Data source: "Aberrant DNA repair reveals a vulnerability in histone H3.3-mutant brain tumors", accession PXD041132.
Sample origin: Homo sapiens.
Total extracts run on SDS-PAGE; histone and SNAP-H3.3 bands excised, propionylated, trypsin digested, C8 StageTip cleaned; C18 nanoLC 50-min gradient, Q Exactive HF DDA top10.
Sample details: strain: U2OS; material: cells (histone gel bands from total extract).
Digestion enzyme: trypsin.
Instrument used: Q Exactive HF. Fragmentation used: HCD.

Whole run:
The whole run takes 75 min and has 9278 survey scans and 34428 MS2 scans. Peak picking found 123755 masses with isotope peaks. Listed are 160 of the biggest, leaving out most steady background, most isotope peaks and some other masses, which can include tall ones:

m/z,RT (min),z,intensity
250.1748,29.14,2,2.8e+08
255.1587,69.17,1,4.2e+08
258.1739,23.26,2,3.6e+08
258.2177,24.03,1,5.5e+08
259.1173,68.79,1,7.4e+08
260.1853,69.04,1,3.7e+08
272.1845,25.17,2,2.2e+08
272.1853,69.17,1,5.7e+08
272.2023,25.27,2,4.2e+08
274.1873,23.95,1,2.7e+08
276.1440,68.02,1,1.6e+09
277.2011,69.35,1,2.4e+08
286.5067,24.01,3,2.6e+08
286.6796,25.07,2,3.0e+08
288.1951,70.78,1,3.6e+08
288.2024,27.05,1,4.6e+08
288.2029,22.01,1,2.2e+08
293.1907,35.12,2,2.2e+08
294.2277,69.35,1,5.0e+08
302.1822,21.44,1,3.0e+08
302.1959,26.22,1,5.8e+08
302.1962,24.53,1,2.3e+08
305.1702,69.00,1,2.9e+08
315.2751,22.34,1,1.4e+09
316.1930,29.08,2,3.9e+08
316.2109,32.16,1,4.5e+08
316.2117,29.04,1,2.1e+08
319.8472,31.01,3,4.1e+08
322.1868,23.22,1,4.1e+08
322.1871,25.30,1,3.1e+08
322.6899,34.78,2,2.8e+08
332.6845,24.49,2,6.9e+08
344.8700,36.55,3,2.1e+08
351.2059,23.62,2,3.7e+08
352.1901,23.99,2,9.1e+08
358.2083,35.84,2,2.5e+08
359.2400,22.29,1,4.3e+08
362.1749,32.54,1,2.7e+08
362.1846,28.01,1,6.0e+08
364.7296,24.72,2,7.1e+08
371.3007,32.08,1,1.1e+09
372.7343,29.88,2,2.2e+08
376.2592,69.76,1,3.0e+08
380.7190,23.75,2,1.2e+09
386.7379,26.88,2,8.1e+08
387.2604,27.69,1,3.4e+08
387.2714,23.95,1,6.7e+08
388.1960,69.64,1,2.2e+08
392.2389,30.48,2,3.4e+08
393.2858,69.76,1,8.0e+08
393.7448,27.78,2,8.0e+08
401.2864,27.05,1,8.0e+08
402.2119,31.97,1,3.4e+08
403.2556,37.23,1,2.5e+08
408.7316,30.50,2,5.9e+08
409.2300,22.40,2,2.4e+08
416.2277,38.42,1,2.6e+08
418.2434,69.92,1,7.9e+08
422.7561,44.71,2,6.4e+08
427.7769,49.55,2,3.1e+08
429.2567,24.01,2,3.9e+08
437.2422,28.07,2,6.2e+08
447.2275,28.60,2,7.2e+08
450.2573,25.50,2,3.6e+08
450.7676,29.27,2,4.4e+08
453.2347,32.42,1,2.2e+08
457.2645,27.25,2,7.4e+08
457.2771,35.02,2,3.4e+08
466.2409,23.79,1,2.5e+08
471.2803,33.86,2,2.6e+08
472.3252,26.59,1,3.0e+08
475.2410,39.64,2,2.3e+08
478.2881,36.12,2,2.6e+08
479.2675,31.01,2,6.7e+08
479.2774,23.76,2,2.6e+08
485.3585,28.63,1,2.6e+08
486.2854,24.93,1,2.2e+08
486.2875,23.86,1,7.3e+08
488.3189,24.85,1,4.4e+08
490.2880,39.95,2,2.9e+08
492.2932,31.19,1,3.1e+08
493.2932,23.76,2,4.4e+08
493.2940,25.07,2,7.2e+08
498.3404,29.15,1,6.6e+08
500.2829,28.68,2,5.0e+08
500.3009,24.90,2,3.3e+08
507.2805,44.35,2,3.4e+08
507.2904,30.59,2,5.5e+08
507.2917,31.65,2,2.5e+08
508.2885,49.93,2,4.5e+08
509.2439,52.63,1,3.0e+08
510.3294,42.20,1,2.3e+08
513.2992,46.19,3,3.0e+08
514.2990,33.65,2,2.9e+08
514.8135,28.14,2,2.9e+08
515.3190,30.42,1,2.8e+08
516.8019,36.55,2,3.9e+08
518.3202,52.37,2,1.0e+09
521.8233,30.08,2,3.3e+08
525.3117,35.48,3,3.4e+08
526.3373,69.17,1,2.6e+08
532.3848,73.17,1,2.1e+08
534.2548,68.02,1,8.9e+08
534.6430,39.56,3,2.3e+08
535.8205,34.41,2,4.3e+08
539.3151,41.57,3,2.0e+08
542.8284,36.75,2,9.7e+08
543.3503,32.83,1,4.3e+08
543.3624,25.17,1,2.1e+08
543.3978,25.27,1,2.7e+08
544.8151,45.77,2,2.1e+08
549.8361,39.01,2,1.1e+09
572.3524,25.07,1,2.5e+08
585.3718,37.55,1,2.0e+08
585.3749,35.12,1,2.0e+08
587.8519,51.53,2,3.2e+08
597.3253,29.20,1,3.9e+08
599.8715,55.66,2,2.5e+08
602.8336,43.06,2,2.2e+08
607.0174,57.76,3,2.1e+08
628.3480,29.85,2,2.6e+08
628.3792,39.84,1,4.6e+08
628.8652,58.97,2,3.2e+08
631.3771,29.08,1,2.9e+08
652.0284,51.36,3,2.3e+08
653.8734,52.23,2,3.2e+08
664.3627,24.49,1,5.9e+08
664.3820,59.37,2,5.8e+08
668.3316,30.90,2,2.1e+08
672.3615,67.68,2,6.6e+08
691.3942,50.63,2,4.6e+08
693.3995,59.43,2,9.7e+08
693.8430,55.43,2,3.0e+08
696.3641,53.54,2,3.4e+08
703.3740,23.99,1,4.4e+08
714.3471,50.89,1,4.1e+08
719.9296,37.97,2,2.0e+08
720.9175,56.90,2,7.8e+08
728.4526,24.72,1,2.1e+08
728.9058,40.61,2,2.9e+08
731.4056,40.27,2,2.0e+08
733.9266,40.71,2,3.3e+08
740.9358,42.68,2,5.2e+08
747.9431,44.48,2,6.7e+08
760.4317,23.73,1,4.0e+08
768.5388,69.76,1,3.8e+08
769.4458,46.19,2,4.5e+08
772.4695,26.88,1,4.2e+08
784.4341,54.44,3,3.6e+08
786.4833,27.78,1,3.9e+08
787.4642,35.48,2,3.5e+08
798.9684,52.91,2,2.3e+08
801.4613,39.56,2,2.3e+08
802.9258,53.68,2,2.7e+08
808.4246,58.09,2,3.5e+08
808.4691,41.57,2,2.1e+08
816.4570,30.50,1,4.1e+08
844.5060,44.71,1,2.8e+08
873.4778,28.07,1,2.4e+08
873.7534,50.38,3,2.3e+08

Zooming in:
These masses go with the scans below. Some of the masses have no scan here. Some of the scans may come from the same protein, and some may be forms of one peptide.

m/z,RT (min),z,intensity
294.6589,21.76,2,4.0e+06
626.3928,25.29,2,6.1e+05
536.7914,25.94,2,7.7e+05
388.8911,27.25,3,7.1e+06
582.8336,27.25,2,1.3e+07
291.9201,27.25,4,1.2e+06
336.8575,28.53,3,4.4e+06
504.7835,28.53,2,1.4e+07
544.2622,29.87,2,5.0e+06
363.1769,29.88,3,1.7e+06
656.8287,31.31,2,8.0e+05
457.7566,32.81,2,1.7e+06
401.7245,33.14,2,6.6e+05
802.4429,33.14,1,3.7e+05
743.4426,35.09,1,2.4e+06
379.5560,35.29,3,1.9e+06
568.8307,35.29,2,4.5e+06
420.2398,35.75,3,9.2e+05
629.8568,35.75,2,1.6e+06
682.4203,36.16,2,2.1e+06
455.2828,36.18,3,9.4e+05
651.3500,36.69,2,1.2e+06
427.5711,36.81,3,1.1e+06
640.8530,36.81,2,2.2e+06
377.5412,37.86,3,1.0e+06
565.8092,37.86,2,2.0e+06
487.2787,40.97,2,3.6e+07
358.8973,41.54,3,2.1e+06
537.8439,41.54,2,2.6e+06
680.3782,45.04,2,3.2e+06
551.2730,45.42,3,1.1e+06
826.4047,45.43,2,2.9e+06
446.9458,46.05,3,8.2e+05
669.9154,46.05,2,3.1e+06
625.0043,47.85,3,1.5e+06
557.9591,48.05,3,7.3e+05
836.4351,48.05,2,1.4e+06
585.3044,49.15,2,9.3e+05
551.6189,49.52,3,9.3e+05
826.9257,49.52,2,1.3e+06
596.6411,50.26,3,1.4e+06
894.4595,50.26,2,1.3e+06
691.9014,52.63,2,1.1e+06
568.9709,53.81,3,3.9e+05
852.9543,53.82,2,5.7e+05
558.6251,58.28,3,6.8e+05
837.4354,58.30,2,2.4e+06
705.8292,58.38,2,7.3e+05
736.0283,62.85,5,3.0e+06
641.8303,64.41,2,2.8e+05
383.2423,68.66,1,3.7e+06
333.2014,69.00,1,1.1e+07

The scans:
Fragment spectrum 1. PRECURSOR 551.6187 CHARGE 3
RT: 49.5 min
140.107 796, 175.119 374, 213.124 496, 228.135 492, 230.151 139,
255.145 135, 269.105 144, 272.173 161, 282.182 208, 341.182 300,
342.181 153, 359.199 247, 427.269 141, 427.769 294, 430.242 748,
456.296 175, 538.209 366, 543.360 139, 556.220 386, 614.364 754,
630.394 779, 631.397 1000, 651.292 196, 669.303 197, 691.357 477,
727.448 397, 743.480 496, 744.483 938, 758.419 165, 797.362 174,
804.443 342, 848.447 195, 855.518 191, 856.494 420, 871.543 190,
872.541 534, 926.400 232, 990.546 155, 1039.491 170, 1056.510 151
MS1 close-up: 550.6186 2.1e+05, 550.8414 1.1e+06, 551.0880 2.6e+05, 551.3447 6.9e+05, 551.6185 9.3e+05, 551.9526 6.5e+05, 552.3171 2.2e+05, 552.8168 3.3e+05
Plausible peptides: {"HMEASLQELK[Propionyl]ASPR": "90%"}
From: Insulin-like growth factor-binding protein 5 (IGFBP5, P24593)
Fragment matches: 175.119 y1, 255.145 y2-NH3, 269.105 b2, 272.173 y2, 342.181 y3-NH3, 430.242 y4, 538.209 b5-H2O, 556.220 b5, 614.364 y5, 651.292 b6-H2O, 669.303 b6, 727.448 y6, 797.362 b7, 856.494 y7, 926.400 b8, 1039.491 b9

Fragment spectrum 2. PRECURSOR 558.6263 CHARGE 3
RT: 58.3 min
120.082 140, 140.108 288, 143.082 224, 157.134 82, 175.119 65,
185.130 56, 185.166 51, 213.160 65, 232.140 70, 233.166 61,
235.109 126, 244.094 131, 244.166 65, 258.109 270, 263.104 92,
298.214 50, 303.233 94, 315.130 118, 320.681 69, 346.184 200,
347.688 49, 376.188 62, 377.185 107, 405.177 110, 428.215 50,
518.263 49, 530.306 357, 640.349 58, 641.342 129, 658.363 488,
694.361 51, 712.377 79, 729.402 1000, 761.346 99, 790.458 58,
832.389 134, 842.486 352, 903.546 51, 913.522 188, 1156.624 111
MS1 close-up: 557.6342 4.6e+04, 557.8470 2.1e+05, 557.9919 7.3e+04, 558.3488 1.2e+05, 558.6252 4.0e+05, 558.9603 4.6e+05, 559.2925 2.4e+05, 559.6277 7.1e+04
Plausible peptides: {"AADFIDQALAQK[Propionyl]NGR": "90%"}
From: Dual specificity protein phosphatase 3 (DUSP3, P51452)
Fragment matches: 120.082 imm(F), 143.082 b2, 157.134 int AL-CO, 175.119 y1, 185.130 int AL, 232.140 y2, 235.109 int DF-CO, 244.094 int DQ, 258.109 b3, 263.104 int DF, 315.130 int DQA, 346.184 y3, 376.188 int DFI, 377.185 a4, 405.177 b4, 428.215 int IDQA, 518.263 b5, 530.306 y4, 641.342 y5-NH3, 658.363 y5, 712.377 y6-NH3, 729.402 y6, 761.346 b7, 832.389 b8, 842.486 y7, 913.522 y8

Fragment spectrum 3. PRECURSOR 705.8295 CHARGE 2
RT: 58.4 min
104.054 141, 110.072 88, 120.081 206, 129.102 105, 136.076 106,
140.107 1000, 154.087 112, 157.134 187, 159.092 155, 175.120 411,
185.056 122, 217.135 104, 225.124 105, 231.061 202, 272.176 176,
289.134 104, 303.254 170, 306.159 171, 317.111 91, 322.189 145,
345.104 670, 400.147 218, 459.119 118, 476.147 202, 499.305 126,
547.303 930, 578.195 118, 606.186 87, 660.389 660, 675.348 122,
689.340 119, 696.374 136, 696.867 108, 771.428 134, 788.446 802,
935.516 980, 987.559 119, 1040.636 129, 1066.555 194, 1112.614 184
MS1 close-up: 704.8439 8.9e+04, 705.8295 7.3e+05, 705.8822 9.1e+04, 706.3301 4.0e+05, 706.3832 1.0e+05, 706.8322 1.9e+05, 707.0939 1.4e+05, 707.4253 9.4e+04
Plausible peptides: {"DDNMFQIGK[Propionyl]MR": "90%"}
From: Activated RNA polymerase II transcriptional coactivator p15 (SUB1, P53999)
Fragment matches: 104.054 imm(M), 120.081 imm(F), 175.120 y1, 231.061 b2, 289.134 y2-NH3, 306.159 y2, 317.111 a3, 345.104 b3, 459.119 b4-NH3, 476.147 b4, 547.303 y4, 606.186 b5-NH3, 660.389 y5, 771.428 y6-NH3, 788.446 y6, 935.516 y7, 1066.555 y8

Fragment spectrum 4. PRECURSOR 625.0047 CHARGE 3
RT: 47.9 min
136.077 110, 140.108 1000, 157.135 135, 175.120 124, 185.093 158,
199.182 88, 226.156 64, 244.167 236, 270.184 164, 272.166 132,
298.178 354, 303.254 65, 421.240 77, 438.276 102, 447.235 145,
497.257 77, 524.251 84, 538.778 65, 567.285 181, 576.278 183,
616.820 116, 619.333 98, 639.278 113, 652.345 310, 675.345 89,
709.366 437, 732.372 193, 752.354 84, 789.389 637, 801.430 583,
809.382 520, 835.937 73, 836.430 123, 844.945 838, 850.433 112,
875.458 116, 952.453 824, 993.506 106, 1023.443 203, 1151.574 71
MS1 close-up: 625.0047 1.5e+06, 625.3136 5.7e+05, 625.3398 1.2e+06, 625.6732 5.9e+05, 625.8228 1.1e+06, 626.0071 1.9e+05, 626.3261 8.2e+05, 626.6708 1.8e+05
Plausible peptides: {"K[Propionyl]SK[Propionyl]NGLYEIENGRPR": "85%"}
From: ADP-ribose pyrophosphatase, mitochondrial (NUDT9, Q9BW91)
Fragment matches: 136.077 imm(Y), 157.135 a1, 175.120 y1, 244.167 a2, 272.166 b2, 421.240 y7²⁺, 438.276 b3-H2O, 567.285 y9²⁺, 619.333 precursor-NH3³⁺, 652.345 y11²⁺, 709.366 y12²⁺, 801.430 b13²⁺, 835.937 y14-H2O²⁺, 836.430 y14-NH3²⁺, 844.945 y14²⁺

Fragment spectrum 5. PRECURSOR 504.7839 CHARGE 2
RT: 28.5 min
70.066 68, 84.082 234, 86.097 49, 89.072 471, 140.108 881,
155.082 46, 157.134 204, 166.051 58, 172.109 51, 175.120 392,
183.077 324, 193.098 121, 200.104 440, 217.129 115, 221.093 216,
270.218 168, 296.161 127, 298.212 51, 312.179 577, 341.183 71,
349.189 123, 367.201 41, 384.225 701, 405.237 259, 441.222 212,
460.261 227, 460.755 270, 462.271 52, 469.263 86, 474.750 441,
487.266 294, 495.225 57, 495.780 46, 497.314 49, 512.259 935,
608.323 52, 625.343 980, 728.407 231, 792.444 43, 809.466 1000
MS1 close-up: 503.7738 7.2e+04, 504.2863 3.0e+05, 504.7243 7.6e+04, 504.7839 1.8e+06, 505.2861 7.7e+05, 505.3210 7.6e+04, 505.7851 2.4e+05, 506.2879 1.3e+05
Plausible peptides: {"AQK[Propionyl]IAEHR": "90%"}
From: Hsc70-interacting protein (ST13, P50502)
Fragment matches: 86.097 imm(L/I), 172.109 a2, 175.120 y1, 183.077 b2-NH3, 200.104 b2, 270.218 int K[Propionyl]I-CO, 298.212 int K[Propionyl]I, 312.179 y2, 367.201 b3-NH3, 384.225 b3, 405.237 y6²⁺, 441.222 y3, 460.261 y7-H2O²⁺, 460.755 y7-NH3²⁺, 469.263 y7²⁺, 495.780 precursor-H2O²⁺, 497.314 b4, 512.259 y4, 608.323 y5-NH3, 625.343 y5, 792.444 y6-NH3, 809.466 y6

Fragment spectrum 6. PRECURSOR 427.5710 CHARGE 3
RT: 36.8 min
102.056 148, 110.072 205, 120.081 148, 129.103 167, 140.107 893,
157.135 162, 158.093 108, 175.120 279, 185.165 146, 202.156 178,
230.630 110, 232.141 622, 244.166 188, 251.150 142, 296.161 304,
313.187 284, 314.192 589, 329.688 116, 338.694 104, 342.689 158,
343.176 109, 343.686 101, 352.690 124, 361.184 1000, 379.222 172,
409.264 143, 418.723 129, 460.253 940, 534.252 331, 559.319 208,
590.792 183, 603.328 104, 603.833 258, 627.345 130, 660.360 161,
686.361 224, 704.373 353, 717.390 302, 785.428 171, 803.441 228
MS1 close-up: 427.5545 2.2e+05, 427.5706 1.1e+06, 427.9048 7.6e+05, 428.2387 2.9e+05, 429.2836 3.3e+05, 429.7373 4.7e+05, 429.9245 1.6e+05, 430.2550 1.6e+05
Plausible peptides: {"EK[Propionyl]LHGTVVEGR": "90%"}
From: RNA binding protein fox-1 homolog 1 (RBFOX1, Q9NWB1) (or a close relative)
Fragment matches: 102.056 a1, 110.072 imm(H), 158.093 y1-NH3, 175.120 y1, 230.630 y4²⁺, 232.141 y2, 251.150 int LH, 296.161 b2-H2O, 343.176 y3-H2O, 352.690 b6-H2O²⁺, 361.184 y3, 418.723 y8-H2O²⁺, 460.253 y4, 559.319 y5, 603.328 b5-H2O, 704.373 b6-H2O, 717.390 y7, 803.441 b7-H2O

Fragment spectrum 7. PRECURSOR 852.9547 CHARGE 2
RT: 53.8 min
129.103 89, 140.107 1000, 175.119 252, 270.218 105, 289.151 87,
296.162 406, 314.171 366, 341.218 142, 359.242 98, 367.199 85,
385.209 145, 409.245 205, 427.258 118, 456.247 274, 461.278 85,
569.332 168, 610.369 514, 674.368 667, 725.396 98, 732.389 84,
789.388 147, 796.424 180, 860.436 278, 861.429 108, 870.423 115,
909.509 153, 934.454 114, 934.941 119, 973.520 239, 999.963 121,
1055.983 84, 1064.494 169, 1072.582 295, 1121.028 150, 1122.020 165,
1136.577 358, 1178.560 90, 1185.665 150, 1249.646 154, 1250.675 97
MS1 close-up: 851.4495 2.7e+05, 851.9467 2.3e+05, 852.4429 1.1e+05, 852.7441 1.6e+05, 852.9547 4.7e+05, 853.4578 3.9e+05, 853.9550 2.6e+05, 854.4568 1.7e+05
Plausible peptides: {"AAEK[Propionyl]LYLADPM[Oxidation]K[Propionyl]AR": "90%"}
From: Signal recognition particle 9 kDa protein (SRP9, P49458)
Fragment matches: 175.119 y1, 367.199 int AEK[Propionyl]-H2O, 385.209 int AEK[Propionyl], 409.245 int EK[Propionyl]L-H2O, 427.258 int EK[Propionyl]L, 456.247 b4, 461.278 int K[Propionyl]LY, 569.332 b5, 610.369 y5-CH4SO, 674.368 y5, 725.396 y6-CH4SO, 732.389 b6, 789.388 y6, 860.436 y7, 973.520 y8, 1072.582 y9-CH4SO, 1136.577 y9, 1185.665 y10-CH4SO, 1249.646 y10

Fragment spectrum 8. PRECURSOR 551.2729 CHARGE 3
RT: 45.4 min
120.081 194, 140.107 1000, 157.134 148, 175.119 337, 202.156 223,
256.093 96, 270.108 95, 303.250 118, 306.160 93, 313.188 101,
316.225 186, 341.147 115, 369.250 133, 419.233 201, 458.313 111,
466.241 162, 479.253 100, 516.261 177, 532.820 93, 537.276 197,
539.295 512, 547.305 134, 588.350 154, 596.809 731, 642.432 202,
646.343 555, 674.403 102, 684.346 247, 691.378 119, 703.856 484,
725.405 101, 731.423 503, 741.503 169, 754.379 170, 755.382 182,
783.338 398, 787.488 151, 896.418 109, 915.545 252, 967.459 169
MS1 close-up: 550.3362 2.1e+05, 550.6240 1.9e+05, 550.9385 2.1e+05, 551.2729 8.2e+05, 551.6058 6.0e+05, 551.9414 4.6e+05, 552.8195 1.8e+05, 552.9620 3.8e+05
Plausible peptides: {"SGTDVDAANLRETFR": "90%"}
From: Caspase-3 (CASP3, P42574)
Fragment matches: 120.081 imm(F), 175.119 y1, 539.295 y9²⁺, 596.809 y10²⁺, 646.343 y11²⁺, 703.856 y12²⁺, 754.379 y13²⁺

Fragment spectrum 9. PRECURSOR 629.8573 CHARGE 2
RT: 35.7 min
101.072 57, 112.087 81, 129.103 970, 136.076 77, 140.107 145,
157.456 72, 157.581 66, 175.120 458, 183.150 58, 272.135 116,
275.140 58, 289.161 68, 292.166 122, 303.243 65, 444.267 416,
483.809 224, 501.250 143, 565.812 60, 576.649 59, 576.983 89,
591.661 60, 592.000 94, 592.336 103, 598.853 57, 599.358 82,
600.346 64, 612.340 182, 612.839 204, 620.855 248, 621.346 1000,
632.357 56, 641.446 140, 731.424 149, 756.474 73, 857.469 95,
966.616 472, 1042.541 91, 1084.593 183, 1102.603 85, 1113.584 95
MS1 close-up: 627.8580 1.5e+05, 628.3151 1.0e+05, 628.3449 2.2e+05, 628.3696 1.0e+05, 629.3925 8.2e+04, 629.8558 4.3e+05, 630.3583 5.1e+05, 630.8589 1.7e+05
Plausible peptides: {"KAGDRVMVLNR": "99%"}
From: Synaptic vesicle membrane protein VAT-1 homolog (VAT1, Q99536)
Fragment matches: 112.087 imm(R-NH3), 175.120 y1, 272.135 y2-NH3, 289.161 y2, 444.267 y7²⁺, 565.812 y10²⁺, 620.855 precursor-H2O²⁺, 621.346 precursor-NH3²⁺, 632.357 y5, 731.424 y6, 857.469 b8, 1042.541 y9-NH3, 1084.593 b10, 1113.584 y10-NH3

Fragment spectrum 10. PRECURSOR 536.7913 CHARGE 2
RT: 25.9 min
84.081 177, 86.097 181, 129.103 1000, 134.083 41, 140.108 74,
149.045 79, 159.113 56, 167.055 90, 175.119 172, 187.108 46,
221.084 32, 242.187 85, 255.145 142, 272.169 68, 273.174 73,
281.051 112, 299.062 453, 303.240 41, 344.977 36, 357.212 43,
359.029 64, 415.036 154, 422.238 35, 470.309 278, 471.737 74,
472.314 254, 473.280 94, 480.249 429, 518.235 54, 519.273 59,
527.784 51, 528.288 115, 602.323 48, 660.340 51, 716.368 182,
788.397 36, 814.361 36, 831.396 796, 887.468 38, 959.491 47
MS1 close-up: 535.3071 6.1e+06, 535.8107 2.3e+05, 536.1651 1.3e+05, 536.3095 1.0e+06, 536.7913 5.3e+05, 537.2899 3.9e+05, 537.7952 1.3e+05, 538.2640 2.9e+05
Plausible peptides: {"LKDNEK[Propionyl]NR": "90%"}
From: Spliceosome RNA helicase DDX39B (DDX39B, Q13838)
Fragment matches: 84.081 imm(K-NH3), 86.097 imm(L/I), 175.119 y1, 242.187 b2, 357.212 b3, 471.737 y7-NH3²⁺, 473.280 y3, 480.249 y7²⁺, 527.784 precursor-H2O²⁺, 602.323 y4, 716.368 y5, 831.396 y6, 959.491 y7

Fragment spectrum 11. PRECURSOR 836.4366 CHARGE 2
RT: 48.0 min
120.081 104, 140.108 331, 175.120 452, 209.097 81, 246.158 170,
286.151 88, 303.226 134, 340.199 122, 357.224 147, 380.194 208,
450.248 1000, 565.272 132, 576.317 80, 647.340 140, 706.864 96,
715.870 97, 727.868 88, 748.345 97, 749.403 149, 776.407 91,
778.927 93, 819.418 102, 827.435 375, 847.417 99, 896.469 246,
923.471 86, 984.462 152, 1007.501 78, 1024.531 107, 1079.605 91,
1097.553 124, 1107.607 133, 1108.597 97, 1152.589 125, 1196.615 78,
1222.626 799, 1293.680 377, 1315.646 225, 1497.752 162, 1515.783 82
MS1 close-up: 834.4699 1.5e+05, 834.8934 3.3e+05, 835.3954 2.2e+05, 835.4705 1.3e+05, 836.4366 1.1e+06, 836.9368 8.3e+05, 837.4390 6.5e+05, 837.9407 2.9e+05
Plausible peptides: {"LSRYQQFK[Propionyl]DFQR": "90%"}
From: Spliceosome RNA helicase DDX39B (DDX39B, Q13838) (or a close relative)
Fragment matches: 120.081 imm(F), 175.120 y1, 286.151 y2-NH3, 340.199 b3-NH3, 357.224 b3, 380.194 b6-NH3²⁺, 450.248 y3, 565.272 y4, 727.868 y10-NH3²⁺, 749.403 y5, 776.407 b6, 827.435 precursor-H2O²⁺, 896.469 y6, 923.471 b7, 1007.501 y7-NH3, 1024.531 y7, 1079.605 a8, 1107.607 b8, 1152.589 y8, 1222.626 b9, 1315.646 y9, 1497.752 b11

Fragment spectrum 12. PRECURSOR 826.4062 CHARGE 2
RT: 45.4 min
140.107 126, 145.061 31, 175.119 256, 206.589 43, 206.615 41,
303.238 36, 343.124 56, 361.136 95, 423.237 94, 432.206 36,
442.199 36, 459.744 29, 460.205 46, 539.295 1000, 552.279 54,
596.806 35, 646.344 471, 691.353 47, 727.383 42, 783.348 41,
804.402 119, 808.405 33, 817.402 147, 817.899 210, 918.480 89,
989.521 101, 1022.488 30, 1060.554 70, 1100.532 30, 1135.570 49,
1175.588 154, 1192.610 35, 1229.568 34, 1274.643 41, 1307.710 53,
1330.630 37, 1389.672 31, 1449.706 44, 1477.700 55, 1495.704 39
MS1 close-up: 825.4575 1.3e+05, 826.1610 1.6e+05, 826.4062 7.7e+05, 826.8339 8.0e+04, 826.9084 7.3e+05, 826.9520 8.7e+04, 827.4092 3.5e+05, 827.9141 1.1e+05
Same neutral mass as scan 8, in a different charge state and at about the same time. The peaks in common include that scan's y1, y9²⁺, y10²⁺ and y11²⁺.
Plausible peptides: {"SGTDVDAANLRETFR": "99%"}
From: Caspase-3 (CASP3, P42574)
Fragment matches: 145.061 b2, 175.119 y1, 343.124 b4-H2O, 361.136 b4, 423.237 y3, 432.206 a5, 442.199 b5-H2O, 459.744 y7-NH3²⁺, 460.205 b5, 539.295 y9²⁺, 552.279 y4, 596.806 y10²⁺, 646.344 y11²⁺, 691.353 y5-NH3, 817.402 precursor-H2O²⁺, 817.899 precursor-NH3²⁺, 918.480 y7-NH3, 989.521 y8-NH3, 1060.554 y9-NH3, 1100.532 b11, 1175.588 y10-NH3, 1192.610 y10, 1229.568 b12, 1274.643 y11-NH3, 1330.630 b13, 1389.672 y12-NH3, 1449.706 a14, 1477.700 b14

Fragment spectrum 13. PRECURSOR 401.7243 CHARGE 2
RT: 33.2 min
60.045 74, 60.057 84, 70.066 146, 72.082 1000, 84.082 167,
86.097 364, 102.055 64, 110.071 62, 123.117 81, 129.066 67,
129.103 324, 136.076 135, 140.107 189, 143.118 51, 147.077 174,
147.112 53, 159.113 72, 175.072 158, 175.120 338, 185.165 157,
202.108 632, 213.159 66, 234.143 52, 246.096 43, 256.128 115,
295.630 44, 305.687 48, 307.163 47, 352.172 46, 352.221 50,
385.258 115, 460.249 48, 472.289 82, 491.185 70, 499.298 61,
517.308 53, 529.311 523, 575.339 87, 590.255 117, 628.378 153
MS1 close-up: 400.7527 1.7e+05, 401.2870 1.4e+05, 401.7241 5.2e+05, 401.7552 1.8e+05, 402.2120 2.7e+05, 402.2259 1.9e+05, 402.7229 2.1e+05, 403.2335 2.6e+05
Plausible peptides: {"SSVGSPLR": "98%"}
From: Leucine-rich repeat-containing protein 14 (LRRC14, Q15048)
Fragment matches: 60.045 a1, 70.066 imm(P), 72.082 imm(V), 86.097 imm(L/I), 147.077 a2, 175.072 b2, 175.120 y1, 256.128 b3-H2O, 305.687 y6-H2O²⁺, 385.258 y3, 472.289 y4, 529.311 y5, 628.378 y6

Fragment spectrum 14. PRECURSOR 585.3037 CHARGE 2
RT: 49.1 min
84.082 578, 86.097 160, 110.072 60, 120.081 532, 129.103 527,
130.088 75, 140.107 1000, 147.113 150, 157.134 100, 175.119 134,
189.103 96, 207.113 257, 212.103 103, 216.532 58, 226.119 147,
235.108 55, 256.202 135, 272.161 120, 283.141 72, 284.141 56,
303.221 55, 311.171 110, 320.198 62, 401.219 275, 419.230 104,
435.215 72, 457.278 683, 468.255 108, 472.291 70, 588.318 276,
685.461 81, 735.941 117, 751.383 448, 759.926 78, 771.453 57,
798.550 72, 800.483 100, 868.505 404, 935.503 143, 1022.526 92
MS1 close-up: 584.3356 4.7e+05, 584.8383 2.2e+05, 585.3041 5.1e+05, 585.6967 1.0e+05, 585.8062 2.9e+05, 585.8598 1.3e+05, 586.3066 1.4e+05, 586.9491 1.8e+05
Plausible peptides: {"FSK[Propionyl]YMPNVK": "90%"}
From: Spliceosome RNA helicase DDX39B (DDX39B, Q13838)
Fragment matches: 84.082 imm(K-NH3), 120.081 imm(F), 129.103 y1-H2O, 130.088 y1-NH3, 147.113 y1, 207.113 a2, 212.103 int PN, 235.108 b2, 272.161 int SK[Propionyl], 311.171 int PNV, 401.219 b3-H2O, 419.230 b3, 457.278 y4, 468.255 y7²⁺, 588.318 y5, 751.383 y6, 935.503 y7, 1022.526 y8

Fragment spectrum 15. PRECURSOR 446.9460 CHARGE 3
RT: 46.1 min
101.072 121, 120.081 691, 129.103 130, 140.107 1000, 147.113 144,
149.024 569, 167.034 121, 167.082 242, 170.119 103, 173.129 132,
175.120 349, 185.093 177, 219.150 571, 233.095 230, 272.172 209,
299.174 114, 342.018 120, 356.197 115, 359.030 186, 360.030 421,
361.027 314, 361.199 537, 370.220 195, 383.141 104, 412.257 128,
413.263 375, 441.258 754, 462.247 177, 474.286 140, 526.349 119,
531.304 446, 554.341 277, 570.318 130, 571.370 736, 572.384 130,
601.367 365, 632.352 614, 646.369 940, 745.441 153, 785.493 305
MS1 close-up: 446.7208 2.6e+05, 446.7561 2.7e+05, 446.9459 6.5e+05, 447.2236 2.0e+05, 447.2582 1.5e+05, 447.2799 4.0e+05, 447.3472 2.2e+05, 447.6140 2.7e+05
Plausible peptides: {"RVNALK[Propionyl]NLQVK": "90%"}
From: Nucleosome assembly protein 1-like 1 (NAP1L1, P55209)
Fragment matches: 101.072 imm(Q), 129.103 y1-H2O, 147.113 y1, 370.220 b3, 413.263 a4, 441.258 b4, 526.349 a5, 554.341 b5, 601.367 y5, 785.493 y6

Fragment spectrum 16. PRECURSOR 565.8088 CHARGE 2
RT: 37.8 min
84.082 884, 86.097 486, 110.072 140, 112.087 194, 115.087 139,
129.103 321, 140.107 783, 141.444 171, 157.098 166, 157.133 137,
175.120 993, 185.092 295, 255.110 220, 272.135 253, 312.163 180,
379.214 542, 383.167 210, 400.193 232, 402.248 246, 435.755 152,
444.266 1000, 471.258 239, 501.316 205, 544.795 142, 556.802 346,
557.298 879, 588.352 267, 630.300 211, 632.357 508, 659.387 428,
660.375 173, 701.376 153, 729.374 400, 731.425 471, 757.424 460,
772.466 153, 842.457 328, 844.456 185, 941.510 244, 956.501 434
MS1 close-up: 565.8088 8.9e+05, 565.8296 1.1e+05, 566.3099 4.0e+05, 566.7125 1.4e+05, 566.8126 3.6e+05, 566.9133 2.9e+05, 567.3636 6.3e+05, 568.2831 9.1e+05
Relative to scan 9, this peptide measures about 128.10 Da lighter. The peaks in common include that scan's y1, y5, y6 and y7²⁺. Moved by the same mass: scan 9's b8 to 729.374 (b7 here), b10 to 956.501 (b9 here).
Plausible peptides: {"AGDRVMVLNR": "99%"}
From: Synaptic vesicle membrane protein VAT-1 homolog (VAT1, Q99536)
Fragment matches: 86.097 imm(L/I), 112.087 imm(R-NH3), 175.120 y1, 272.135 y2-NH3, 383.167 b4-NH3, 400.193 b4, 402.248 y3, 435.755 y7-NH3²⁺, 444.266 y7²⁺, 501.316 y4, 556.802 precursor-H2O²⁺, 557.298 precursor-NH3²⁺, 630.300 b6, 632.357 y5, 701.376 a7, 729.374 b7, 731.425 y6, 842.457 b8, 956.501 b9

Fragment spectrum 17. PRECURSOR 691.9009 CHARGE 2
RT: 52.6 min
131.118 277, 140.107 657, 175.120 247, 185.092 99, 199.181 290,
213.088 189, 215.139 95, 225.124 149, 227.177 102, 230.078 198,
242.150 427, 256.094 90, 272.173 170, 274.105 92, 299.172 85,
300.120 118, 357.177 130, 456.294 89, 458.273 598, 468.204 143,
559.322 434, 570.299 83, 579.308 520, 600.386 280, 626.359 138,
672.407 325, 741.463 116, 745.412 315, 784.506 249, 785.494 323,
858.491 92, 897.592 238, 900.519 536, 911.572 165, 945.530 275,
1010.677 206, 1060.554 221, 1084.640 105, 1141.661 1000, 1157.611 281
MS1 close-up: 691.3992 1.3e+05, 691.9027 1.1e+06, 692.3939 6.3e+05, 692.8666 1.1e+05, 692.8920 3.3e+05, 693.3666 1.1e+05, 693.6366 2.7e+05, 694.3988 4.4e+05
Plausible peptides: {"IQGK[Propionyl]DLLTPVSR": "90%"}
From: Alpha-ketoglutarate-dependent dioxygenase FTO (FTO, Q9C0B1)
Fragment matches: 175.120 y1, 199.181 int LL-CO, 215.139 int LT, 225.124 b2-NH3, 227.177 int LL, 242.150 b2, 299.172 b3, 357.177 int GK[Propionyl]D, 458.273 y4, 559.322 y5, 626.359 y11-H2O²⁺, 672.407 y6, 785.494 y7, 900.519 y8, 1084.640 y9, 1141.661 y10

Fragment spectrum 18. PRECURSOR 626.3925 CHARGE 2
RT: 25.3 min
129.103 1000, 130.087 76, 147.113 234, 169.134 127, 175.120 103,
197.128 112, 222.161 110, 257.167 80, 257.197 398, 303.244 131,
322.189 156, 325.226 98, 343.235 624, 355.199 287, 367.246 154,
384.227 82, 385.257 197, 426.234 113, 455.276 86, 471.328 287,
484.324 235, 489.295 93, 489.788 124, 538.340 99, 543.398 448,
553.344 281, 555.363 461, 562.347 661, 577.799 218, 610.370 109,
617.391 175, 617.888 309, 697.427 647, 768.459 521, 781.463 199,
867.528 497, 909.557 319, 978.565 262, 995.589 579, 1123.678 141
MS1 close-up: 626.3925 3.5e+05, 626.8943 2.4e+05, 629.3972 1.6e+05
Plausible peptides: {"KKQVAPEKPVK": "99%"}
From: Activated RNA polymerase II transcriptional coactivator p15 (SUB1, P53999)
Fragment matches: 129.103 y1-H2O, 130.087 y1-NH3, 147.113 y1, 169.134 int PV-CO, 197.128 int PV, 257.197 b2, 325.226 y3-H2O, 343.235 y3, 355.199 int PEK, 367.246 b3-H2O, 385.257 b3, 426.234 int APEK, 455.276 b8²⁺, 471.328 y4, 484.324 b4, 489.295 y9-H2O²⁺, 489.788 y9-NH3²⁺, 538.340 b5-NH3, 553.344 b10²⁺, 555.363 b5, 562.347 y10²⁺, 617.391 precursor-H2O²⁺, 617.888 precursor-NH3²⁺, 697.427 y6, 768.459 y7, 781.463 b7, 867.528 y8, 909.557 b8, 978.565 y9-NH3, 995.589 y9, 1123.678 y10

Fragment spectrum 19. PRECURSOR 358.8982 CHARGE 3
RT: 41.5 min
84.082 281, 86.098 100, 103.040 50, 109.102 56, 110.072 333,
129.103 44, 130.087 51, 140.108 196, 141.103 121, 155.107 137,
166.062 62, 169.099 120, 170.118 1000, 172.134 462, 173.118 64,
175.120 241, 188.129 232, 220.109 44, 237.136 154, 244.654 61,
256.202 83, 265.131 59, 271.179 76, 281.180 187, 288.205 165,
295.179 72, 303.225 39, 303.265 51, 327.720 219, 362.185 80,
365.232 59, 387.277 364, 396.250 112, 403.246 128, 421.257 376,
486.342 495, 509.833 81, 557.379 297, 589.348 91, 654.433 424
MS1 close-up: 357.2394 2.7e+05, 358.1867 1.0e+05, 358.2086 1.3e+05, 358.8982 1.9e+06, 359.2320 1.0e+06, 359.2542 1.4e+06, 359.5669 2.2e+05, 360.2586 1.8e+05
Plausible peptides: {"HLGILGPVIR": "95%"}
From: Hephaestin (HEPH, Q9BQS7)
Fragment matches: 86.098 imm(L/I), 110.072 imm(H), 175.120 y1, 271.179 y5²⁺, 288.205 y2, 327.720 y6²⁺, 387.277 y3, 403.246 b4-H2O, 421.257 b4, 654.433 y6

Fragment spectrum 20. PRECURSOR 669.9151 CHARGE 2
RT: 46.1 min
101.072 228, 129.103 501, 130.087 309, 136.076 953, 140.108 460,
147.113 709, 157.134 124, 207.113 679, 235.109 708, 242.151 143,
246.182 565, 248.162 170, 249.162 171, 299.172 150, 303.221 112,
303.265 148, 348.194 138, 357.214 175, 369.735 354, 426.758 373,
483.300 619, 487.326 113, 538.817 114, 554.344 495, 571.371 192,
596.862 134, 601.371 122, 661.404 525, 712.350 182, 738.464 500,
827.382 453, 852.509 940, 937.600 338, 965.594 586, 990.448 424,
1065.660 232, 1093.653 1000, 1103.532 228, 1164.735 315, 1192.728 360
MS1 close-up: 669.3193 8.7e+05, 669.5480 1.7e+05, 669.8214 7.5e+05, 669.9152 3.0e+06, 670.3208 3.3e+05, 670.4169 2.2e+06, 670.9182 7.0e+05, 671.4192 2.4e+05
The same neutral mass as scan 15, at another charge and at about the same time. The peaks in common include scan 15's b5, y1 and y5.
Plausible peptides: {"RVNALK[Propionyl]NLQVK": "90%"}
From: Nucleosome assembly protein 1-like 1 (NAP1L1, P55209)
Fragment matches: 101.072 imm(Q), 129.103 y1-H2O, 130.087 y1-NH3, 147.113 y1, 242.151 int LQ, 246.182 y2, 299.172 int K[Propionyl]N, 357.214 y3-NH3, 369.735 b6²⁺, 426.758 b7²⁺, 483.300 b8²⁺, 487.326 y4, 538.817 b9-NH3²⁺, 554.344 b5, 596.862 b10²⁺, 601.371 y5, 661.404 precursor-NH3²⁺, 738.464 b6, 852.509 b7, 937.600 a8, 965.594 b8, 1065.660 a9, 1093.653 b9, 1192.728 b10

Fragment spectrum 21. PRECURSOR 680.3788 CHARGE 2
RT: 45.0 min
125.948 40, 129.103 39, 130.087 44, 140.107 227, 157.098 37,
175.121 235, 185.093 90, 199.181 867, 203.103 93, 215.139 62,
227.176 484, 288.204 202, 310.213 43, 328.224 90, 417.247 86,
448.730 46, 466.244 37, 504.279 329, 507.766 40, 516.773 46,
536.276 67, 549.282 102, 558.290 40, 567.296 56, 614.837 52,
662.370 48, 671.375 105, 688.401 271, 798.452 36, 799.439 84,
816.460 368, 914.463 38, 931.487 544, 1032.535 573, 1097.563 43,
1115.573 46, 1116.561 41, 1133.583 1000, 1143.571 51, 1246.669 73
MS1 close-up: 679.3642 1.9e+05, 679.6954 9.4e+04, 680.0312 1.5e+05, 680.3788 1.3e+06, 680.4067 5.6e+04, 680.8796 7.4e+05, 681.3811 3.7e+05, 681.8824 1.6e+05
Plausible peptides: {"LLTTDQK[Propionyl]SEIR": "90%"}
From: DNA damage-binding protein 2 (DDB2, Q92466)
Fragment matches: 175.121 y1, 185.093 int TT-H2O, 199.181 a2, 203.103 int TT, 215.139 int LT, 227.176 b2, 288.204 y2, 310.213 b3-H2O, 328.224 b3, 417.247 y3, 466.244 y7²⁺, 504.279 y4, 507.766 y8-H2O²⁺, 516.773 y8²⁺, 558.290 y9-H2O²⁺, 567.296 y9²⁺, 614.837 y10-H2O²⁺, 671.375 precursor-H2O²⁺, 688.401 y5, 798.452 y6-H2O, 799.439 y6-NH3, 816.460 y6, 914.463 y7-NH3, 931.487 y7, 1032.535 y8, 1115.573 y9-H2O, 1116.561 y9-NH3, 1133.583 y9, 1246.669 y10

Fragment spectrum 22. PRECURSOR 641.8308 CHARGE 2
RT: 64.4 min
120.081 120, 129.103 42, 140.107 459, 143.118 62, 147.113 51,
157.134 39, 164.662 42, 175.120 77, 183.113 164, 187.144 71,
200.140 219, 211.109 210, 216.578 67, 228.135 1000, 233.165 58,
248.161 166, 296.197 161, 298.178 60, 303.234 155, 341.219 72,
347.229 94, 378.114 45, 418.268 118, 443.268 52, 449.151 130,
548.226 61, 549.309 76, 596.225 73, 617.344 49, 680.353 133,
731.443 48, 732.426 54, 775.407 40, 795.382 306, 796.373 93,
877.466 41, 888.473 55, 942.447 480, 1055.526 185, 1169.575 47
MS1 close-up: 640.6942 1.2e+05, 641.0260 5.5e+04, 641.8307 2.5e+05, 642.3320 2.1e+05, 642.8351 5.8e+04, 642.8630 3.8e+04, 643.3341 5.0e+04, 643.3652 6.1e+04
Plausible peptides: {"LNIFDMMAVTK": "99%"}
From: Small ribosomal subunit protein mS31 (MRPS31, Q92665)
Fragment matches: 120.081 imm(F), 129.103 y1-H2O, 147.113 y1, 200.140 a2, 211.109 b2-NH3, 228.135 b2, 248.161 y2, 341.219 b3, 347.229 y3, 378.114 int DMM, 418.268 y4, 449.151 int DMMA, 549.309 y5, 680.353 y6, 795.382 y7, 942.447 y8, 1055.526 y9, 1169.575 y10

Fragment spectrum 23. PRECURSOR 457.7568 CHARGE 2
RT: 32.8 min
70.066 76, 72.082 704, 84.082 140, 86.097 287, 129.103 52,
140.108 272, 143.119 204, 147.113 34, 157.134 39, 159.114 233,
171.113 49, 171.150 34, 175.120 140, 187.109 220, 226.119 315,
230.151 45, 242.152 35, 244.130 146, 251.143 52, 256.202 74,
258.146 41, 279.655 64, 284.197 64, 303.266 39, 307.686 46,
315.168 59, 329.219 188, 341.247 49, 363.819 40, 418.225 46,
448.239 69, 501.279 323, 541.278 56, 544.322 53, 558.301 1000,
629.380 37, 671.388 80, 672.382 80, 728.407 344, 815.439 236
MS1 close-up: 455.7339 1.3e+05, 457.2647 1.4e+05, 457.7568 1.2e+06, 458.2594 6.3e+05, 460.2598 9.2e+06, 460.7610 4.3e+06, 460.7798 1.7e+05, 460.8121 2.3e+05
Plausible peptides: {"VSGIGPSAAR": "99%"}
From: DNA polymerase beta (POLB, P06746)
Fragment matches: 70.066 imm(P), 72.082 imm(V), 86.097 imm(L/I), 143.119 int GI-CO, 159.114 a2, 171.113 int GI, 175.120 y1, 187.109 b2, 226.119 b3-H2O, 244.130 b3, 251.143 y5²⁺, 258.146 int SGI, 279.655 y6²⁺, 315.168 int SGIG, 501.279 y5, 541.278 y6-NH3, 558.301 y6, 671.388 y7, 728.407 y8, 815.439 y9

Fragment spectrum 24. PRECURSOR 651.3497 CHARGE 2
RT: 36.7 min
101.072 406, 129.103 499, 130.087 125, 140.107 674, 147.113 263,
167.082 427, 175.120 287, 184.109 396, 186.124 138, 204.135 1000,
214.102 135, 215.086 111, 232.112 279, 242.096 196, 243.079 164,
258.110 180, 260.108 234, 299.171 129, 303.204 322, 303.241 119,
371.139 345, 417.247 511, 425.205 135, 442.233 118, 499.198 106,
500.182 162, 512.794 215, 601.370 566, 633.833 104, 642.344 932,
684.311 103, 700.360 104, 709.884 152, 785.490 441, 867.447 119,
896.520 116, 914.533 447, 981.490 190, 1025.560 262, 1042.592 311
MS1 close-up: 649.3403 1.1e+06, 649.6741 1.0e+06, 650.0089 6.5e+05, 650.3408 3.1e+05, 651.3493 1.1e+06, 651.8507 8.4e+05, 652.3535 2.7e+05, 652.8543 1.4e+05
Plausible peptides: {"QMQEK[Propionyl]K[Propionyl]NVGK": "90%"}
From: Synaptic vesicle membrane protein VAT-1 homolog (VAT1, Q99536)
Fragment matches: 101.072 a1, 129.103 y1-H2O, 130.087 y1-NH3, 147.113 y1, 186.124 y2-H2O, 204.135 y2, 232.112 a2, 242.096 b2-H2O, 243.079 b2-NH3, 258.110 int QE, 260.108 b2, 299.171 int K[Propionyl]N, 303.204 y3, 371.139 b3-NH3, 417.247 y4, 442.233 int QEK[Propionyl], 499.198 b4-H2O, 500.182 b4-NH3, 512.794 y8-H2O²⁺, 601.370 y5, 642.344 precursor-H2O²⁺, 684.311 b5-NH3, 785.490 y6, 867.447 b6-H2O, 896.520 y7-H2O, 914.533 y7, 981.490 b7-H2O, 1025.560 y8-NH3, 1042.592 y8

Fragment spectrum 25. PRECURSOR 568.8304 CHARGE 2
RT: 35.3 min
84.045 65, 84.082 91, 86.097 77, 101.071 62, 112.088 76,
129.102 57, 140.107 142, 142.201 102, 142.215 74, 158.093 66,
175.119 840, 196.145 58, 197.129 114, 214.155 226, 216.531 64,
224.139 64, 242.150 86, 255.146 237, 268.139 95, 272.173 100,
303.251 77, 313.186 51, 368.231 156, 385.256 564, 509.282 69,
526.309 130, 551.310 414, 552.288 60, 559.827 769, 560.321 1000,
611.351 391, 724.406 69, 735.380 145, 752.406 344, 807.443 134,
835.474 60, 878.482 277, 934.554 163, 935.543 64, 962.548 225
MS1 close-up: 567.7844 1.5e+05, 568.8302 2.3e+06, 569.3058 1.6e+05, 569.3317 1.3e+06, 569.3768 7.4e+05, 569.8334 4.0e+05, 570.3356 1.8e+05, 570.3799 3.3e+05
Plausible peptides: {"QLAGRPEPLR": "98%"}
From: Protein tweety homolog 3 (TTYH3, Q9C0H2)
Fragment matches: 84.045 imm(E-H2O), 86.097 imm(L/I), 101.071 a1, 112.088 imm(R-NH3), 158.093 y1-NH3, 175.119 y1, 214.155 a2, 224.139 b2-H2O, 242.150 b2, 255.146 b5-NH3²⁺, 313.186 b3, 368.231 y3-NH3, 385.256 y3, 509.282 b5-NH3, 526.309 b5, 559.827 precursor-H2O²⁺, 560.321 precursor-NH3²⁺, 611.351 y5, 724.406 a7, 735.380 b7-NH3, 752.406 b7, 807.443 y7-NH3, 878.482 y8-NH3, 934.554 a9, 962.548 b9

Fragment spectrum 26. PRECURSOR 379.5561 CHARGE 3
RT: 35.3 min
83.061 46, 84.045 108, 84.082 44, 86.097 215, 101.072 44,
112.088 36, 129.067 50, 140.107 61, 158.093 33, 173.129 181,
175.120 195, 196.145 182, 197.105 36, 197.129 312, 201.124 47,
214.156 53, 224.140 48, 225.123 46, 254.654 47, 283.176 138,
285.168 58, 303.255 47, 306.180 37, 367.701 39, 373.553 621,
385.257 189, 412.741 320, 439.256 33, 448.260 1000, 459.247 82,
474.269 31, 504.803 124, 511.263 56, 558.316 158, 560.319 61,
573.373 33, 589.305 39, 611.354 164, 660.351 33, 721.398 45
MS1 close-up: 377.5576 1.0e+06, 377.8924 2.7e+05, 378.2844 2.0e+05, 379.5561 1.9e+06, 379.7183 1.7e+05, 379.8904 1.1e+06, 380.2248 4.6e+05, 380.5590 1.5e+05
Same neutral mass as scan 25, in a different charge state and at about the same time. Shared peaks include that scan's y1, y3 and y5.
Plausible peptides: {"QLAGRPEPLR": "99%"}
From: Protein tweety homolog 3 (TTYH3, Q9C0H2)
Fragment matches: 84.045 imm(E-H2O), 86.097 imm(L/I), 101.072 a1, 112.088 imm(R-NH3), 129.067 int AG, 158.093 y1-NH3, 175.120 y1, 214.156 a2, 224.140 b2-H2O, 225.123 b2-NH3, 254.654 b5-H2O²⁺, 285.168 int AGR, 306.180 y5²⁺, 367.701 b7-H2O²⁺, 373.553 precursor-H2O³⁺, 385.257 y3, 412.741 y7²⁺, 439.256 y8-H2O²⁺, 448.260 y8²⁺, 504.803 y9²⁺, 611.354 y5

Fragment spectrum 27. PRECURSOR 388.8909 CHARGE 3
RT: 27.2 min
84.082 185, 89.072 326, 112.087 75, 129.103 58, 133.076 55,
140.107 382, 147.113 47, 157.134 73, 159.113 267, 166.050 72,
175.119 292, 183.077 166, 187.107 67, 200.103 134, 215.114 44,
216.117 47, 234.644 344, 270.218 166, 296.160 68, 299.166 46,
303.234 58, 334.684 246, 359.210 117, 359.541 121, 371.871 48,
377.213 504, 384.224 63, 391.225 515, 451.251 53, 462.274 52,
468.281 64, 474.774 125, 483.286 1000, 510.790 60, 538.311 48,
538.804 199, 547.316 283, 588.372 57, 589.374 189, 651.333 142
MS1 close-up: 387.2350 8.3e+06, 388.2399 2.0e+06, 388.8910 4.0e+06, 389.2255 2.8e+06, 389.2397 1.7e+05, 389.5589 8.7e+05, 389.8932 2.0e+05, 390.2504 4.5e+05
Relative to scan 5, this peptide measures about 156.10 Da heavier. The peaks in common include scan 5's b2, b3 and y1. Shifted by that mass, divided by the ion's charge: scan 5's y2 to 468.281 (y3 here), y6²⁺ to 483.286 (y7²⁺ here), y7²⁺ to 547.316 (y8²⁺ here).
Plausible peptides: {"AQK[Propionyl]IAEHRR": "90%"}
From: Hsc70-interacting protein (ST13, P50502)
Fragment matches: 112.087 imm(R-NH3), 175.119 y1, 183.077 b2-NH3, 200.103 b2, 234.644 y3²⁺, 299.166 y4²⁺, 334.684 y5²⁺, 384.224 b3, 391.225 y6²⁺, 451.251 y3-NH3, 468.281 y3, 474.774 y7-NH3²⁺, 483.286 y7²⁺, 538.311 y8-H2O²⁺, 538.804 y8-NH3²⁺, 547.316 y8²⁺, 651.333 y5-NH3

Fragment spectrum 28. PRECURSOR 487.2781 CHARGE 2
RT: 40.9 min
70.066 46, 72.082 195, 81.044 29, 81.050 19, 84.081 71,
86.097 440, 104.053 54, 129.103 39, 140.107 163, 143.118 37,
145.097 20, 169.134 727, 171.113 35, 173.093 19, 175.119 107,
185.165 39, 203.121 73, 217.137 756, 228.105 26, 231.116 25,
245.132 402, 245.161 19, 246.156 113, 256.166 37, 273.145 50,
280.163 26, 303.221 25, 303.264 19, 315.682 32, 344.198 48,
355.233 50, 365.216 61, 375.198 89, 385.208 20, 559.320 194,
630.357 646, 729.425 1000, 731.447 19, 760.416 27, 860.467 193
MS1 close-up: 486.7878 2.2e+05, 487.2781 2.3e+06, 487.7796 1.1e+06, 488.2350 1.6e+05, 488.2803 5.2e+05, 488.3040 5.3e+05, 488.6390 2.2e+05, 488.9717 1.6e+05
Plausible peptides: {"LMVAK[Propionyl]EAR": "90%"}
From: Signal recognition particle 9 kDa protein (SRP9, P49458)
Fragment matches: 72.082 imm(V), 86.097 imm(L/I), 104.053 imm(M), 143.118 int VA-CO, 171.113 int VA, 175.119 y1, 203.121 int MV-CO, 217.137 a2, 231.116 int MV, 245.132 b2, 246.156 y2, 256.166 int AK[Propionyl], 280.163 y4²⁺, 315.682 y5²⁺, 344.198 b3, 355.233 int VAK[Propionyl], 365.216 y6²⁺, 375.198 y3, 385.208 int AK[Propionyl]E, 559.320 y4, 630.357 y5, 729.425 y6, 860.467 y7

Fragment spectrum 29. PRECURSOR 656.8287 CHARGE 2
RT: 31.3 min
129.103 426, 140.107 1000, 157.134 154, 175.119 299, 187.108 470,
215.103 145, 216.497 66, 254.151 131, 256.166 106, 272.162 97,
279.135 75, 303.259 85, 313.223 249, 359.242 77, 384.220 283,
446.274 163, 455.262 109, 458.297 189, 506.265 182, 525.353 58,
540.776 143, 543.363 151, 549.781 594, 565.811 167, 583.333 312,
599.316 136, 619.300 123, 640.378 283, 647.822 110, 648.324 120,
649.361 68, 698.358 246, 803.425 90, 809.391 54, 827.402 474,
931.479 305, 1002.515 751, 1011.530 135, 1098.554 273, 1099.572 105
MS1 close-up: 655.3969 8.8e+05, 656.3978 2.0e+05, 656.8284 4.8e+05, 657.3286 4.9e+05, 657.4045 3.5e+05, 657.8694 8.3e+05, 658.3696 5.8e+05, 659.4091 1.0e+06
Plausible peptides: {"DVSK[Propionyl]EDHSK[Propionyl]R": "90%"}
From: Caspase-3 (CASP3, P42574)
Fragment matches: 175.119 y1, 187.108 a2, 215.103 b2, 254.151 int SK[Propionyl]-H2O, 272.162 int SK[Propionyl], 359.242 y2, 446.274 y3, 506.265 y7²⁺, 540.776 y8-H2O²⁺, 549.781 y8²⁺, 583.333 y4, 599.316 y9²⁺, 647.822 precursor-H2O²⁺, 648.324 precursor-H2O²⁺+i, 698.358 y5, 809.391 y6-H2O, 827.402 y6, 1011.530 y7, 1098.554 y8

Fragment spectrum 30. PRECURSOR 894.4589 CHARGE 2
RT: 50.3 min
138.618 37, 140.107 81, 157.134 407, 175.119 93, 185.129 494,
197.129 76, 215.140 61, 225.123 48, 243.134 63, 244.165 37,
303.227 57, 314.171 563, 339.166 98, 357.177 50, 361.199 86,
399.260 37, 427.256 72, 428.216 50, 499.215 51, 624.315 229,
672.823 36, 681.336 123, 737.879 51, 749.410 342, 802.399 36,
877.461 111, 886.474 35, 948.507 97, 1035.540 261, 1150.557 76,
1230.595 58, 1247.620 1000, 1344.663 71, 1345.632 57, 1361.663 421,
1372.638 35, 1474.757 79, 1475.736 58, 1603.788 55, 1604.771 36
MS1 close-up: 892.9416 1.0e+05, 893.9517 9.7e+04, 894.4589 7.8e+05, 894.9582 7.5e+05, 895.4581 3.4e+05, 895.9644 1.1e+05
Plausible peptides: {"AIEINPDSAQPYKWR": "99%"}
From: Hsc70-interacting protein (ST13, P50502) (or a close relative)
Fragment matches: 157.134 a2, 175.119 y1, 185.129 b2, 215.140 int IE-CO, 225.123 int IE-H2O, 243.134 int IE, 314.171 b3, 339.166 int EIN-H2O, 357.177 int EIN, 361.199 y2, 399.260 a4, 427.256 b4, 499.215 int PDSAQ, 624.315 y10²⁺, 672.823 y11-NH3²⁺, 681.336 y11²⁺, 737.879 y12²⁺, 749.410 y5, 802.399 y13²⁺, 877.461 y6, 948.507 y7, 1035.540 y8, 1150.557 y9, 1230.595 y10-NH3, 1247.620 y10, 1361.663 y11, 1474.757 y12, 1603.788 y13

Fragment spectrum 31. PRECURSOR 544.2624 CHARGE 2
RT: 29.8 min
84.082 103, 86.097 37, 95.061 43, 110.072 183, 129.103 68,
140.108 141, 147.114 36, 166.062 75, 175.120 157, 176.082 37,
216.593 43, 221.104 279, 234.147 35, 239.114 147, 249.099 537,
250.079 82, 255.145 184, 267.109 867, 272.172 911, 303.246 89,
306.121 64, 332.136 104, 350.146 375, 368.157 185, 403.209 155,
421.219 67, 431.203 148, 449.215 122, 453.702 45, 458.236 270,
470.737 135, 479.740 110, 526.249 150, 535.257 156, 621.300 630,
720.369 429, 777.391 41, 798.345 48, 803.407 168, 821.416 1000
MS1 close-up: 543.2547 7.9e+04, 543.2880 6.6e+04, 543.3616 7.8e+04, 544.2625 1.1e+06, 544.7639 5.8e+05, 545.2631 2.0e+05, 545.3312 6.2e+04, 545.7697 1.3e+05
Plausible peptides: {"EHTVYGEPR": "99%"}
From: Melanoma-associated antigen 4 (MAGEA4, P43358)
Fragment matches: 110.072 imm(H), 175.120 y1, 239.114 a2, 249.099 b2-H2O, 255.145 y2-NH3, 267.109 b2, 272.172 y2, 350.146 b3-H2O, 368.157 b3, 449.215 b4-H2O, 458.236 y4, 470.737 y8-H2O²⁺, 479.740 y8²⁺, 535.257 precursor-H2O²⁺, 621.300 y5, 720.369 y6, 798.345 b7-H2O, 803.407 y7-H2O, 821.416 y7

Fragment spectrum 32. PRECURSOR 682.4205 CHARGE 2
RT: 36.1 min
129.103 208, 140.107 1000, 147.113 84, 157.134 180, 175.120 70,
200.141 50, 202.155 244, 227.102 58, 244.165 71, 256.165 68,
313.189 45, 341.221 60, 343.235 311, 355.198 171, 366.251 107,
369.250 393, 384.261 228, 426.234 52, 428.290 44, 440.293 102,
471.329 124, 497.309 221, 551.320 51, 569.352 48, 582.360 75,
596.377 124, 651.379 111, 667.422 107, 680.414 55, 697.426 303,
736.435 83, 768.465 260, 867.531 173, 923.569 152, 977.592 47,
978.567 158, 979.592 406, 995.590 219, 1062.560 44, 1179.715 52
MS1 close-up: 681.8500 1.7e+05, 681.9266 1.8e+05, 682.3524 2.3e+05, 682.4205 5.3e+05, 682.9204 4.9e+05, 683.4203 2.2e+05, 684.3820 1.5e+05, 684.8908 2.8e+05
Against scan 18, the neutral mass is about 112.06 Da heavier. The peaks in common include that scan's y1, y3, y4, y6, y7, y8 and y9. Moved by the same mass: that scan's b2 to 369.250, b3 to 497.309, b4 to 596.377, b5 to 667.422.
Plausible peptides: {"K[Propionyl]K[Propionyl]QVAPEKPVK": "90%"}
From: Activated RNA polymerase II transcriptional coactivator p15 (SUB1, P53999)
Fragment matches: 129.103 y1-H2O, 147.113 y1, 157.134 a1, 227.102 int PE, 313.189 int K[Propionyl]Q, 343.235 y3, 355.198 int PEK, 369.250 b2, 426.234 int APEK, 471.329 y4, 497.309 b3, 551.320 b9-NH3²⁺, 582.360 y5-H2O, 596.377 b4, 667.422 b5, 697.426 y6, 768.465 y7, 867.531 y8, 978.567 y9-NH3, 995.590 y9, 1179.715 y10

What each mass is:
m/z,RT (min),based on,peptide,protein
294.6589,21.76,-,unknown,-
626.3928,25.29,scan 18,KKQVAPEKPVK,SUB1
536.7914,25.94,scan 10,LKDNEK[Propionyl]NR,DDX39B
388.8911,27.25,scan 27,AQK[Propionyl]IAEHRR,ST13
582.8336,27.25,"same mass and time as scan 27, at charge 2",AQK[Propionyl]IAEHRR,ST13
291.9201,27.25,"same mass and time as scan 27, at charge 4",AQK[Propionyl]IAEHRR,ST13
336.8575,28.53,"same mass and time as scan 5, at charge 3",AQK[Propionyl]IAEHR,ST13
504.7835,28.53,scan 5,AQK[Propionyl]IAEHR,ST13
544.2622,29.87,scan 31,EHTVYGEPR,MAGEA4
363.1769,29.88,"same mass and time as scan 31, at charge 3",EHTVYGEPR,MAGEA4
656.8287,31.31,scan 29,DVSK[Propionyl]EDHSK[Propionyl]R,CASP3
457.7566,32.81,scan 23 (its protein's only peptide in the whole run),VSGIGPSAAR,POLB (rests on one peptide)
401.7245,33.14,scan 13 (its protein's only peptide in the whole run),SSVGSPLR,LRRC14 (rests on one peptide)
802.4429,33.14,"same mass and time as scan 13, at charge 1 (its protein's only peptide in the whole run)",SSVGSPLR,LRRC14 (rests on one peptide)
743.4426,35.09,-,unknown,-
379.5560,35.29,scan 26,QLAGRPEPLR,TTYH3
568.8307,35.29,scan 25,QLAGRPEPLR,TTYH3
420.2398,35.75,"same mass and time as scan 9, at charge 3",KAGDRVMVLNR,VAT1
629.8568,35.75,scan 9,KAGDRVMVLNR,VAT1
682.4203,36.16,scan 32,K[Propionyl]K[Propionyl]QVAPEKPVK,SUB1
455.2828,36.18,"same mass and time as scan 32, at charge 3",K[Propionyl]K[Propionyl]QVAPEKPVK,SUB1
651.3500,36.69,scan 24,QMQEK[Propionyl]K[Propionyl]NVGK,VAT1
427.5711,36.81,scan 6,EK[Propionyl]LHGTVVEGR,RBFOX1 (or a close relative)
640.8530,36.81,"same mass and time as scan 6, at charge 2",EK[Propionyl]LHGTVVEGR,RBFOX1 (or a close relative)
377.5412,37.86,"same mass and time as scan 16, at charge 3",AGDRVMVLNR,VAT1
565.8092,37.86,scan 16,AGDRVMVLNR,VAT1
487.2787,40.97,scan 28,LMVAK[Propionyl]EAR,SRP9
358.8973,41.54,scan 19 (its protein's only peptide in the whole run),HLGILGPVIR,HEPH (rests on one peptide)
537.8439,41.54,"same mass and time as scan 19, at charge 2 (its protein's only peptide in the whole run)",HLGILGPVIR,HEPH (rests on one peptide)
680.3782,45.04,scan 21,LLTTDQK[Propionyl]SEIR,DDB2
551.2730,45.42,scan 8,SGTDVDAANLRETFR,CASP3
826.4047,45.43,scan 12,SGTDVDAANLRETFR,CASP3
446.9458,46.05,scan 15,RVNALK[Propionyl]NLQVK,NAP1L1
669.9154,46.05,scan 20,RVNALK[Propionyl]NLQVK,NAP1L1
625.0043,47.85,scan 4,K[Propionyl]SK[Propionyl]NGLYEIENGRPR,NUDT9
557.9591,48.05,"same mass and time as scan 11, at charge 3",LSRYQQFK[Propionyl]DFQR,DDX39B (or a close relative)
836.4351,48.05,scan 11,LSRYQQFK[Propionyl]DFQR,DDX39B (or a close relative)
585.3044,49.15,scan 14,FSK[Propionyl]YMPNVK,DDX39B
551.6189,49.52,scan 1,HMEASLQELK[Propionyl]ASPR,IGFBP5
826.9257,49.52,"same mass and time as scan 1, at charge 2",HMEASLQELK[Propionyl]ASPR,IGFBP5
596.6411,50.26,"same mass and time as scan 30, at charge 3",AIEINPDSAQPYKWR,ST13 (or a close relative)
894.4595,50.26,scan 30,AIEINPDSAQPYKWR,ST13 (or a close relative)
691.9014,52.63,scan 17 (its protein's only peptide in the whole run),IQGK[Propionyl]DLLTPVSR,FTO (rests on one peptide)
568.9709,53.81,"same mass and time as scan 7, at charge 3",AAEK[Propionyl]LYLADPM[Oxidation]K[Propionyl]AR,SRP9
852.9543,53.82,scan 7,AAEK[Propionyl]LYLADPM[Oxidation]K[Propionyl]AR,SRP9
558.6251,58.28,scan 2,AADFIDQALAQK[Propionyl]NGR,DUSP3
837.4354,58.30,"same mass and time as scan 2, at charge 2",AADFIDQALAQK[Propionyl]NGR,DUSP3
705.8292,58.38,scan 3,DDNMFQIGK[Propionyl]MR,SUB1
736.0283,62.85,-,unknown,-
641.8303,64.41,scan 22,LNIFDMMAVTK,MRPS31
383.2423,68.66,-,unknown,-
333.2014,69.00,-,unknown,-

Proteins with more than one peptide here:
- Scans 3, 18 and 32: 2 peptides of Activated RNA polymerase II transcriptional coactivator p15 (SUB1, P53999). These scans cover residues 28-38 and 60-70 of its 127 residues.
- Scans 5, 27 and 30: 3 peptides of Hsc70-interacting protein (ST13, P50502). These scans cover residues 174-188 and 228-236 of its 369 residues. 1 of the peptides could also come from a close relative.
- Scans 7 and 28: 2 peptides of Signal recognition particle 9 kDa protein (SRP9, P49458). These scans cover residues 13-26 and 72-79 of its 86 residues.
- Scans 8, 12 and 29: 2 peptides of Caspase-3 (CASP3, P42574). These scans cover residues 65-79 and 102-111 of its 277 residues.
- Scans 9, 16 and 24: 3 peptides of Synaptic vesicle membrane protein VAT-1 homolog (VAT1, Q99536). These scans cover residues 129-139 and 373-382 of its 393 residues.
- Scans 10, 11 and 14: 3 peptides of Spliceosome RNA helicase DDX39B (DDX39B, Q13838). These scans cover residues 136-144, 269-276 and 327-338 of its 428 residues. 1 of the peptides could also come from a close relative.